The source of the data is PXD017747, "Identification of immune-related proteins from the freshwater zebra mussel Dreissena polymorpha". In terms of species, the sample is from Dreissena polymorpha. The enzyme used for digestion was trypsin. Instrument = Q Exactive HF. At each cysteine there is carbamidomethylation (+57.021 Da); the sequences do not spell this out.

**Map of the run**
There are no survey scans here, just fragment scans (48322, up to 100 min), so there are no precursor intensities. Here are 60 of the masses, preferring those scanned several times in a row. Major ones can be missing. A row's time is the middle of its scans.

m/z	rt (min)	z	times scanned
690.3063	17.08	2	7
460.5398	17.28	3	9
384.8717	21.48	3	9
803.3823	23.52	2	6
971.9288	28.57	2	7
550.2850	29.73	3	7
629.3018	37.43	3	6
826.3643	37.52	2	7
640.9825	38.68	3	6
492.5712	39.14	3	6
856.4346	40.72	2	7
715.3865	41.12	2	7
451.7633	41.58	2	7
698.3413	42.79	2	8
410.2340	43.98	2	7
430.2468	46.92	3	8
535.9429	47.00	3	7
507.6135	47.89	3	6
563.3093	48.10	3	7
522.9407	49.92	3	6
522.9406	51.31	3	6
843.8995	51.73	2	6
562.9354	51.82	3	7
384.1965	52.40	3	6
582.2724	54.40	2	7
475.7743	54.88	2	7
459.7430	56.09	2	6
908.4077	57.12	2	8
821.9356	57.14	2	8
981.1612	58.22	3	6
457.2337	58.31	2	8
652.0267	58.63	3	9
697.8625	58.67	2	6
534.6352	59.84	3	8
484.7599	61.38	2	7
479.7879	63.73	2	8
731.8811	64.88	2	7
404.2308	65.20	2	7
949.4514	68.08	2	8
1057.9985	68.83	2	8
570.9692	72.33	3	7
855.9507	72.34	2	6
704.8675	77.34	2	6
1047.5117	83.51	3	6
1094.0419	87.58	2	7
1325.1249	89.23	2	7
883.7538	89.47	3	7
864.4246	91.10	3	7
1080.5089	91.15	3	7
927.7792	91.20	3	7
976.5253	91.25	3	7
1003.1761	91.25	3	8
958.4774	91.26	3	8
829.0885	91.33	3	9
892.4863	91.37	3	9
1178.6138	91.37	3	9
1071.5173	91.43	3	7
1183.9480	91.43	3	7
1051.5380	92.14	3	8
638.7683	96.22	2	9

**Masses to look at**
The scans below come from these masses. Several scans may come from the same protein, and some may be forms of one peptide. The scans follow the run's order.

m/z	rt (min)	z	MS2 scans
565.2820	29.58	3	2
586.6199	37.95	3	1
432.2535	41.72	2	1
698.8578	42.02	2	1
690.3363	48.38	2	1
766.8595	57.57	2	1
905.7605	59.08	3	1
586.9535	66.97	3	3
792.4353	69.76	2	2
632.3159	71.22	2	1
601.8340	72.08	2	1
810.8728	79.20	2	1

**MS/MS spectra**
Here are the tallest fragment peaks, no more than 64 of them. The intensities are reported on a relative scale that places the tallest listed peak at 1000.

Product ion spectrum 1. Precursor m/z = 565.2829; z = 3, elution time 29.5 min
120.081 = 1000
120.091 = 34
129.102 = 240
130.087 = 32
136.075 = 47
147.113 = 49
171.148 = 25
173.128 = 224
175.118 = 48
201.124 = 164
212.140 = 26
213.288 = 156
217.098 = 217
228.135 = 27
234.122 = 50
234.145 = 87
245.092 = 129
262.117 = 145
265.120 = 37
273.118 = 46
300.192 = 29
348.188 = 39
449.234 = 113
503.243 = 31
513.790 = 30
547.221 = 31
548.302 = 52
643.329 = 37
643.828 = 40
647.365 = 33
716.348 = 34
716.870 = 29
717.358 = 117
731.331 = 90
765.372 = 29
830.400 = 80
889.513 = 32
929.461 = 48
Proposed peptides:
* FNFSGDHNKVVTNSK: very strong, 99%
Protein: Galectin (DPMN_087445, A0A9D4KU84)
Assigned peaks: y1+ at 147.11 | y2+ at 234.15 | y3+ at 348.19 | y4+ at 449.23 | y5+ at 548.30 | y6+ at 647.37 | y8+ at 889.51 | y9++ at 513.79 | y12++ at 643.33 | y13++ at 716.87 | b2+ at 262.12 | y1-H2O+ at 129.10 | y1-NH3+ at 130.09 | b2-NH3+ at 245.09 | a2+ at 234.12 | internal-VT-CO at 173.13 | internal-VT at 201.12 | internal-VVT at 300.19 | immonium F at 120.08 | y12++ isotope at 643.83

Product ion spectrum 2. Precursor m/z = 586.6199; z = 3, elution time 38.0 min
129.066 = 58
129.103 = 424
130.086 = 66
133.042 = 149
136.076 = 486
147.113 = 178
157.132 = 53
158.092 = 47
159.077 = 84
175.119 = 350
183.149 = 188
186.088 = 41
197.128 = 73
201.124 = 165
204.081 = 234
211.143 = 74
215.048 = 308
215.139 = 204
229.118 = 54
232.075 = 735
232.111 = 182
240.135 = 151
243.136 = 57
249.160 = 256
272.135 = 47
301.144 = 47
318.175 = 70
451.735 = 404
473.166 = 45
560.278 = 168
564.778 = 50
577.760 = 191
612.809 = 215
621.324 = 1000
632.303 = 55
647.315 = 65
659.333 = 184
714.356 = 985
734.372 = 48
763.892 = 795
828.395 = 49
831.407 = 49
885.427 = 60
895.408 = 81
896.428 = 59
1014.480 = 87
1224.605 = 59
Proposed peptides:
* ACVGEPIESRPCLNR: strong, 90%
Protein: protein-tyrosine-phosphatase (DPMN_144860, A0A9D4IWY6)
Assigned peaks: y1+ at 175.12 | y5+ at 659.33 | y7++ at 451.74 | y10++ at 621.32 | y12++ at 714.36 | y13++ at 763.89 | b2+ at 232.08 | y1-NH3+ at 158.09 | y2-NH3+ at 272.14 | y8-NH3+ at 1014.48 | y10-NH3+ at 1224.61 | y10-NH3++ at 612.81 | a2+ at 204.08 | internal-PI-CO at 183.15 | internal-PI at 211.14 | internal-IE-CO at 215.14 | internal-IE at 243.14 | immonium C(cam) at 133.04

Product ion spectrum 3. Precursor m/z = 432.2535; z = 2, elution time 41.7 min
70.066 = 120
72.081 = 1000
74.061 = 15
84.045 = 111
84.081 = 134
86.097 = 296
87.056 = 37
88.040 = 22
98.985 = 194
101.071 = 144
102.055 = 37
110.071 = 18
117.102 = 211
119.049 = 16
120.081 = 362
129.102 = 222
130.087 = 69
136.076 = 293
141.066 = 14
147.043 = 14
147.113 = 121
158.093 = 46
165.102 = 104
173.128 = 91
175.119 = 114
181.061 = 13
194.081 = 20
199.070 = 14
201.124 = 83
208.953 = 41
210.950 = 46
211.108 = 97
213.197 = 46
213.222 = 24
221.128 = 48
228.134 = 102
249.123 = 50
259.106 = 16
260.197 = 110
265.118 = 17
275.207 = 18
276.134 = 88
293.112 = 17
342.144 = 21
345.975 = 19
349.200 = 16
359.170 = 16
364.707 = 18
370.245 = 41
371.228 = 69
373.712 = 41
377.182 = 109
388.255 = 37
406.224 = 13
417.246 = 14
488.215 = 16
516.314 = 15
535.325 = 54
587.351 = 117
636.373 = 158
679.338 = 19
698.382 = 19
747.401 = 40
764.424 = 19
Proposed peptides:
* VQTFQLK: very strong, 99%
Protein: Endoglucanase (DPMN_065642, A0A9D3YWV0)
Assigned peaks: y1+ at 147.11 | y2+ at 260.20 | y3+ at 388.26 | y4+ at 535.33 | y5+ at 636.37 | y6+ at 764.42 | b2+ at 228.13 | y1-H2O+ at 129.10 | y1-NH3+ at 130.09 | y3-H2O+ at 370.25 | y3-NH3+ at 371.23 | y6-NH3+ at 747.40 | y6-H2O++ at 373.71 | b2-NH3+ at 211.11 | internal-TF-CO at 221.13 | internal-TF at 249.12 | internal-FQ at 276.13 | internal-QTF-H2O at 359.17 | internal-QTF at 377.18 | immonium V at 72.08 | immonium T at 74.06 | immonium Q-NH3 at 84.05 | immonium K-NH3 at 84.08 | immonium L/I at 86.10 | immonium Q at 101.07 | immonium F at 120.08

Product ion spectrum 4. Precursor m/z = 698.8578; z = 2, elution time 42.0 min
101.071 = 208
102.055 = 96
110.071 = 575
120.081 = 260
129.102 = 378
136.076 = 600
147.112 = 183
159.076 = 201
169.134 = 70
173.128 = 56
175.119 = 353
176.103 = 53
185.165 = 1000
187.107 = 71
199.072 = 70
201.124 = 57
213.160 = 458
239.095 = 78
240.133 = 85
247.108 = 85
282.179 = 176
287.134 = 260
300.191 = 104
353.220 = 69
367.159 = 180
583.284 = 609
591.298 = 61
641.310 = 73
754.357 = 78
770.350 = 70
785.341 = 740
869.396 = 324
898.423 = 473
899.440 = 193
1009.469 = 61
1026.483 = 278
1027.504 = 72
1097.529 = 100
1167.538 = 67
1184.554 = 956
Proposed peptides:
* IVSAQLSDSGTYR: very strong, 99%
Protein: protein-tyrosine-phosphatase (DPMN_144860, A0A9D4IWY6)
Assigned peaks: y1+ at 175.12 | y5+ at 583.28 | y7+ at 785.34 | y8+ at 898.42 | y9+ at 1026.48 | y10+ at 1097.53 | y11+ at 1184.55 | b2+ at 213.16 | b3+ at 300.19 | b3-H2O+ at 282.18 | b4-H2O+ at 353.22 | a2+ at 185.17 | internal-SA at 159.08 | internal-LS-CO at 173.13 | internal-VS at 187.11 | internal-LS at 201.12 | internal-SAQ at 287.13 | immonium Q at 101.07 | immonium Y at 136.08

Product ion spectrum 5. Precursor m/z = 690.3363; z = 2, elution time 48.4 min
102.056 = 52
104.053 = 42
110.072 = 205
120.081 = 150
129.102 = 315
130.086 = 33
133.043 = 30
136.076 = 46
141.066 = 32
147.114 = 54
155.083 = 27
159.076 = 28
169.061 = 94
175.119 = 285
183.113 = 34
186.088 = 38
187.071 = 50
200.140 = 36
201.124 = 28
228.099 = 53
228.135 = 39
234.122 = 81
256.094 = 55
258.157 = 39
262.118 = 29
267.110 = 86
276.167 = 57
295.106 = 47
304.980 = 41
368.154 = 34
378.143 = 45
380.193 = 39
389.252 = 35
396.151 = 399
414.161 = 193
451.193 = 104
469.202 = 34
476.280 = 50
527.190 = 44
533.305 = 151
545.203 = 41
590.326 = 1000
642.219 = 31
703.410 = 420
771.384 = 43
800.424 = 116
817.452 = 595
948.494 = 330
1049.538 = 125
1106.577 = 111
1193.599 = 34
Proposed peptides:
* EGSGTMNLGGSLTR: very strong, 99%
Protein: F-actin-capping protein subunit beta (DPMN_120165, A0A9D4GMS8)
Assigned peaks: y1+ at 175.12 | y2+ at 276.17 | y3+ at 389.25 | y4+ at 476.28 | y5+ at 533.31 | y6+ at 590.33 | y7+ at 703.41 | y8+ at 817.45 | y9+ at 948.49 | y10+ at 1049.54 | y12+ at 1193.60 | b2+ at 187.07 | y2-H2O+ at 258.16 | y8-NH3+ at 800.42 | b2-H2O+ at 169.06 | b3-H2O+ at 256.09 | b5-H2O+ at 414.16 | b6-H2O+ at 545.20 | a1+ at 102.06 | a2+ at 159.08 | internal-SL-H2O at 183.11 | internal-NL-CO at 200.14 | internal-SL at 201.12 | internal-NL at 228.14 | immonium M at 104.05

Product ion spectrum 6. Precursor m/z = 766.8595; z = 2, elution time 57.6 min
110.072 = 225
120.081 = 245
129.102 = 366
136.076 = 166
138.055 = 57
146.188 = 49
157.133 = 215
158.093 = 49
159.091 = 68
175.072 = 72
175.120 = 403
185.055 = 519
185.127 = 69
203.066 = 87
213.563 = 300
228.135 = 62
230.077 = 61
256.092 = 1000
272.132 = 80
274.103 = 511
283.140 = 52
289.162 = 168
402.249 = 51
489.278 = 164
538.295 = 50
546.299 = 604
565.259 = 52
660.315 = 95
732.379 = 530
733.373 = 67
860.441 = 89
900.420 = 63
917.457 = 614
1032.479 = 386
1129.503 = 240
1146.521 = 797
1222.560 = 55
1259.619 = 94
Proposed peptides:
* DSALNDGQWGSINR: very strong, 99%
Protein: Endoglucanase (DPMN_065642, A0A9D3YWV0)
Assigned peaks: y1+ at 175.12 | y2+ at 289.16 | y3+ at 402.25 | y4+ at 489.28 | y5+ at 546.30 | y6+ at 732.38 | y7+ at 860.44 | y8+ at 917.46 | y9+ at 1032.48 | y10+ at 1146.52 | y11+ at 1259.62 | b2+ at 203.07 | b3+ at 274.10 | y1-NH3+ at 158.09 | y2-NH3+ at 272.13 | y8-NH3+ at 900.42 | y10-NH3+ at 1129.50 | y10-NH3++ at 565.26 | b2-H2O+ at 185.06 | b3-H2O+ at 256.09 | a2+ at 175.07 | internal-AL-CO at 157.13 | internal-AL at 185.13 | internal-LN at 228.14 | internal-ND at 230.08 | immonium W at 159.09

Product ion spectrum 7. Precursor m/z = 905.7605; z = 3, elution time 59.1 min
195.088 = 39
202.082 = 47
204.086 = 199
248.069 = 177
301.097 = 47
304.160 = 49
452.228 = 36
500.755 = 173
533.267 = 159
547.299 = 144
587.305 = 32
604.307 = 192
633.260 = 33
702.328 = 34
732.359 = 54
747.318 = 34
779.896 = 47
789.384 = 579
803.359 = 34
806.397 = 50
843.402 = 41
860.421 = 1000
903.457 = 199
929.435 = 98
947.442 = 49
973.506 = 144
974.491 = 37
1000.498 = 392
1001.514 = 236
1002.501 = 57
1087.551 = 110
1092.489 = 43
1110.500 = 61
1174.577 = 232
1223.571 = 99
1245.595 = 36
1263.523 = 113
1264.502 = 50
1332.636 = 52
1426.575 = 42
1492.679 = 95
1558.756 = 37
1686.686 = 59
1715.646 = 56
Proposed peptides:
* SLKEEDTGSYLCSASNIAGQATQER: very strong, 99%
Protein: protein-tyrosine-phosphatase (DPMN_144860, A0A9D4IWY6)
Assigned peaks: y2+ at 304.16 | y4+ at 533.27 | y5+ at 604.31 | y6+ at 732.36 | y7+ at 789.38 | y8+ at 860.42 | y9+ at 973.51 | y10+ at 1087.55 | y11+ at 1174.58 | y12+ at 1245.60 | y13+ at 1332.64 | y14+ at 1492.68 | b5+ at 587.31 | b6+ at 702.33 | b9+ at 947.44 | b10+ at 1110.50 | b11+ at 1223.57 | y8-NH3+ at 843.40 | b9-H2O+ at 929.44 | b10-H2O+ at 1092.49 | internal-SN at 202.08 | internal-CS at 248.07

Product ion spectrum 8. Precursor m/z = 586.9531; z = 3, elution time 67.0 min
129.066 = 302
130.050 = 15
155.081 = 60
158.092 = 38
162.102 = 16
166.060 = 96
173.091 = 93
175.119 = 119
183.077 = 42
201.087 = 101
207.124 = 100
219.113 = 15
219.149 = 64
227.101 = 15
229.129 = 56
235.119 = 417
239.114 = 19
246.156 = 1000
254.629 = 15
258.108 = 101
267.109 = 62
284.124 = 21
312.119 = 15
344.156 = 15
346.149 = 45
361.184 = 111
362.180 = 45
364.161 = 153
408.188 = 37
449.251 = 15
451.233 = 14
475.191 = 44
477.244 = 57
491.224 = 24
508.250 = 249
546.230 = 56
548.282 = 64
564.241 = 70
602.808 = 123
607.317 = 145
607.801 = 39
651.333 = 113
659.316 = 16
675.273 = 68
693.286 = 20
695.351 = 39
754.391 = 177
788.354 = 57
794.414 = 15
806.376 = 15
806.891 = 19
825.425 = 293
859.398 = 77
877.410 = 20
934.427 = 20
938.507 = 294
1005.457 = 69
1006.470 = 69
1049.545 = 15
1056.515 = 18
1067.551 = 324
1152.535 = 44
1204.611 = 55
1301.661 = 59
Proposed peptides:
* GAEAEPHEIAFVFDAR: very strong, 99%
Protein: Galectin (DPMN_087445, A0A9D4KU84)
Assigned peaks: y1+ at 175.12 | y2+ at 246.16 | y3+ at 361.18 | y4+ at 508.25 | y4++ at 254.63 | y5+ at 607.32 | y6+ at 754.39 | y7+ at 825.43 | y8+ at 938.51 | y9+ at 1067.55 | y10+ at 1204.61 | y10++ at 602.81 | y11+ at 1301.66 | y11++ at 651.33 | b2+ at 129.07 | b3+ at 258.11 | b9+ at 934.43 | b10+ at 1005.46 | b11+ at 1152.54 | y1-NH3+ at 158.09 | y2-NH3+ at 229.13 | y3-NH3+ at 344.16 | y4-NH3+ at 491.22 | y9-H2O+ at 1049.55 | y14-H2O++ at 806.89 | internal-AE-CO at 173.09 | internal-AE-H2O at 183.08 | internal-AE at 201.09 | internal-PH-CO at 207.12 | internal-AF at 219.11 | internal-EP at 227.10 | internal-PH at 235.12 | internal-HE-CO at 239.11 | internal-HE at 267.11 | internal-EPH-H2O at 346.15 | internal-EPH at 364.16 | internal-HEIA at 451.23 | internal-PHEI at 477.24 | internal-PHEIA at 548.28 | internal-PHEIAF at 695.35 | b10+ isotope at 1006.47

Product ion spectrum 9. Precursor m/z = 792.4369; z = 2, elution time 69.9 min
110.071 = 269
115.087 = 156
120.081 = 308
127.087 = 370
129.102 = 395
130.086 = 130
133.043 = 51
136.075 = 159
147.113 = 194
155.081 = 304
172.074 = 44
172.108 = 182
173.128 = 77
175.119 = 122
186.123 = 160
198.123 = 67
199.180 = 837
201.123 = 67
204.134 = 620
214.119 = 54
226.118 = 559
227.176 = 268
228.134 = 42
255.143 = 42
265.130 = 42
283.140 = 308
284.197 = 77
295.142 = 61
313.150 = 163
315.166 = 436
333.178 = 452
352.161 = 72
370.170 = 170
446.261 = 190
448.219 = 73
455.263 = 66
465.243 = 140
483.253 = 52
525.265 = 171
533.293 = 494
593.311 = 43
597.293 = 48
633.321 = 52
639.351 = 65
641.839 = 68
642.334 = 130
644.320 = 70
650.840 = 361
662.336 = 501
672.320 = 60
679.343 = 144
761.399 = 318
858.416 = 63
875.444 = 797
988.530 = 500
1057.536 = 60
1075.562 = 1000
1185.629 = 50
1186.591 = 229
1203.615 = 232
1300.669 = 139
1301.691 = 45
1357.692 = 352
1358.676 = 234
Proposed peptides:
* ILGPQSLNVESIEGK: very strong, 99%
Protein: protein-tyrosine-phosphatase (DPMN_144860, A0A9D4IWY6)
Assigned peaks: y1+ at 147.11 | y2+ at 204.13 | y3+ at 333.18 | y4+ at 446.26 | y5+ at 533.29 | y6+ at 662.34 | y7+ at 761.40 | y8+ at 875.44 | y9+ at 988.53 | y10+ at 1075.56 | y11+ at 1203.62 | y12+ at 1300.67 | y12++ at 650.84 | y13+ at 1357.69 | b2+ at 227.18 | b3+ at 284.20 | y1-H2O+ at 129.10 | y1-NH3+ at 130.09 | y2-H2O+ at 186.12 | y3-H2O+ at 315.17 | y6-H2O+ at 644.32 | y8-NH3+ at 858.42 | y11-NH3+ at 1186.59 | y11-H2O++ at 593.31 | y12-H2O++ at 641.84 | a2+ at 199.18 | internal-GP-CO at 127.09 | internal-GP at 155.08 | internal-SL-CO at 173.13 | internal-PQ-CO at 198.12 | internal-SL at 201.12 | internal-NV at 214.12 | internal-PQ at 226.12 | internal-LN at 228.13 | internal-GPQ at 283.14 | internal-PQS-H2O at 295.14 | internal-PQS at 313.15 | internal-GPQS at 370.17

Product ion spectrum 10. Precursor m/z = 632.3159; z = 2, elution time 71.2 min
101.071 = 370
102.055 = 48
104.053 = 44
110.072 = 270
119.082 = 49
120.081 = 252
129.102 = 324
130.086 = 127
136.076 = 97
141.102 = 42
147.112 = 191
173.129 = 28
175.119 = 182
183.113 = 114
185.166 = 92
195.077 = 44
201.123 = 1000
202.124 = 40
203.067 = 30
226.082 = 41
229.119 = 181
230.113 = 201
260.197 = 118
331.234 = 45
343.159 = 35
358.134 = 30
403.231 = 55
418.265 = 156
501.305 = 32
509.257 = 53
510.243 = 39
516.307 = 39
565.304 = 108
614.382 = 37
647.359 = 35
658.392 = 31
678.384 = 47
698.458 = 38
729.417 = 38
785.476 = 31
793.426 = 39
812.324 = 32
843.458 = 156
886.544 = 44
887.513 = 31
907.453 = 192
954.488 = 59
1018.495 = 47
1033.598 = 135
Proposed peptides:
* DLQNDLM(+15.99)SALK: very strong, 99%
Protein: F-actin-capping protein subunit beta (DPMN_120165, A0A9D4GMS8)
Assigned peaks: y1+ at 147.11 | y2+ at 260.20 | y3+ at 331.23 | y4+ at 418.27 | y5+ at 565.30 | y6+ at 678.38 | y7+ at 793.43 | y8+ at 907.45 | b2+ at 229.12 | y1-H2O+ at 129.10 | y1-NH3+ at 130.09 | y5-CH4SO+ at 501.31 | y7-CH4SO+ at 729.42 | y8-CH4SO+ at 843.46 | y9-NH3+ at 1018.50 | y9-H2O++ at 509.26 | a2+ at 201.12 | internal-NDL at 343.16 | internal-QND at 358.13 | immonium Q at 101.07 | immonium M at 104.05

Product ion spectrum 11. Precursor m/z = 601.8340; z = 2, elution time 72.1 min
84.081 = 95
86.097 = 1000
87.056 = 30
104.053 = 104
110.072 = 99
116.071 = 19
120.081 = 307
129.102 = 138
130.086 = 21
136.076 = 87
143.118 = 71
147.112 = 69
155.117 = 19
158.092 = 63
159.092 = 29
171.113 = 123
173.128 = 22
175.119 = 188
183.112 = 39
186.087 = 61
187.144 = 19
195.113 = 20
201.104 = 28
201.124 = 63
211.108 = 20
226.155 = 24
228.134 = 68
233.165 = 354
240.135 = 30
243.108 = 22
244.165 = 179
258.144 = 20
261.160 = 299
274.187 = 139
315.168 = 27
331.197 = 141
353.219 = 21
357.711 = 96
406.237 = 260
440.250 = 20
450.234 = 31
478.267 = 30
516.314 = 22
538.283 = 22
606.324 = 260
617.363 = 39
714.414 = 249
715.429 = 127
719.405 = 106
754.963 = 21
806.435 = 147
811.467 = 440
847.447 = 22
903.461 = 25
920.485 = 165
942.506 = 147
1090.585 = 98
Proposed peptides:
* IFMPPTIEVR: very strong, 99%
Protein: protein-tyrosine-phosphatase (DPMN_144860, A0A9D4IWY6)
Assigned peaks: y1+ at 175.12 | y2+ at 274.19 | y4+ at 516.31 | y5+ at 617.36 | y6+ at 714.41 | y6++ at 357.71 | y7+ at 811.47 | y7++ at 406.24 | y8+ at 942.51 | b2+ at 261.16 | y1-NH3+ at 158.09 | a2+ at 233.17 | internal-PP at 195.11 | internal-PPTIE at 538.28 | immonium L/I at 86.10 | immonium M at 104.05 | immonium F at 120.08

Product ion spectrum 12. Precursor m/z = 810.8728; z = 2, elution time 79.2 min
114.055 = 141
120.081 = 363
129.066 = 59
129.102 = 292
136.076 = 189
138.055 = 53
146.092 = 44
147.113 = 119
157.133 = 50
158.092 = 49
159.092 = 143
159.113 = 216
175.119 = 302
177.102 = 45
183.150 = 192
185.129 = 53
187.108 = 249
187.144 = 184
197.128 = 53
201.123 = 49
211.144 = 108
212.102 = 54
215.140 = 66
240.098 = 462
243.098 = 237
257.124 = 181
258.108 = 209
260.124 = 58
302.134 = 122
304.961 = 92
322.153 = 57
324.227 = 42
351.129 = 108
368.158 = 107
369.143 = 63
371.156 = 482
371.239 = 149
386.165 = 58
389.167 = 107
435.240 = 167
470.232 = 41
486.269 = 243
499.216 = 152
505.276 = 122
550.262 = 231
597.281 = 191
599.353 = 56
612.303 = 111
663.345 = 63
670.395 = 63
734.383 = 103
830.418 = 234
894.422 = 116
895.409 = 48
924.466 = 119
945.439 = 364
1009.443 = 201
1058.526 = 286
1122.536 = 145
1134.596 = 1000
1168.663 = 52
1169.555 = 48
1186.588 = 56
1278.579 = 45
Proposed peptides:
* (+42.01)-AEQQLDCALDLM(+15.99)R: very strong, 99%
Protein: F-actin-capping protein subunit beta (DPMN_120165, A0A9D4GMS8)
Assigned peaks: y1+ at 175.12 | y2+ at 322.15 | y3+ at 435.24 | y4+ at 550.26 | y5+ at 663.35 | y6+ at 734.38 | y7+ at 894.42 | y8+ at 1009.44 | y9+ at 1122.54 | b1+ at 114.06 | b2+ at 243.10 | b3+ at 371.16 | b4+ at 499.22 | b5+ at 612.30 | y1-NH3+ at 158.09 | y3-CH4SO+ at 371.24 | y4-CH4SO+ at 486.27 | y5-CH4SO+ at 599.35 | y7-CH4SO+ at 830.42 | y9-CH4SO+ at 1058.53 | y10-CH4SO+ at 1186.59 | internal-EQQ-H2O at 368.16 | internal-EQQ at 386.17

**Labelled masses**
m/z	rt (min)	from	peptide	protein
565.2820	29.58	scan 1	FNFSGDHNKVVTNSK	Galectin (A0A9D4KU84)
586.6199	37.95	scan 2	ACVGEPIESRPCLNR	protein-tyrosine-phosphatase (A0A9D4IWY6)
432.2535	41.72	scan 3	VQTFQLK	Endoglucanase (A0A9D3YWV0)
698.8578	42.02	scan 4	IVSAQLSDSGTYR	protein-tyrosine-phosphatase (A0A9D4IWY6)
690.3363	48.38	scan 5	EGSGTMNLGGSLTR	F-actin-capping protein subunit beta (A0A9D4GMS8)
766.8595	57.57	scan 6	DSALNDGQWGSINR	Endoglucanase (A0A9D3YWV0)
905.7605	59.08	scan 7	SLKEEDTGSYLCSASNIAGQATQER	protein-tyrosine-phosphatase (A0A9D4IWY6)
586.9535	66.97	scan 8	GAEAEPHEIAFVFDAR	Galectin (A0A9D4KU84)
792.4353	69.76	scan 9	ILGPQSLNVESIEGK	protein-tyrosine-phosphatase (A0A9D4IWY6)
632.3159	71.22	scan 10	DLQNDLM(+15.99)SALK	F-actin-capping protein subunit beta (A0A9D4GMS8)
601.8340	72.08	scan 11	IFMPPTIEVR	protein-tyrosine-phosphatase (A0A9D4IWY6)
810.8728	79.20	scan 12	(+42.01)-AEQQLDCALDLM(+15.99)R	F-actin-capping protein subunit beta (A0A9D4GMS8)

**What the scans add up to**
- Scans 1 and 8: 2 peptides of Galectin (DPMN_087445, A0A9D4KU84). These scans cover residues 44-74 of its 146 residues.
- Scans 2, 4, 7, 9 and 11: 5 peptides of protein-tyrosine-phosphatase (DPMN_144860, A0A9D4IWY6). These scans cover residues 190-204, 275-284, 427-451, 693-705 and 764-778 of its 1910 residues.
- Scans 3 and 6: 2 peptides of Endoglucanase (DPMN_065642, A0A9D3YWV0). These scans cover residues 208-214 and 254-267 of its 668 residues.
- Scans 5, 10 and 12: 3 peptides of F-actin-capping protein subunit beta (DPMN_120165, A0A9D4GMS8). These scans cover residues 2-14, 182-195 and 255-265 of its 271 residues.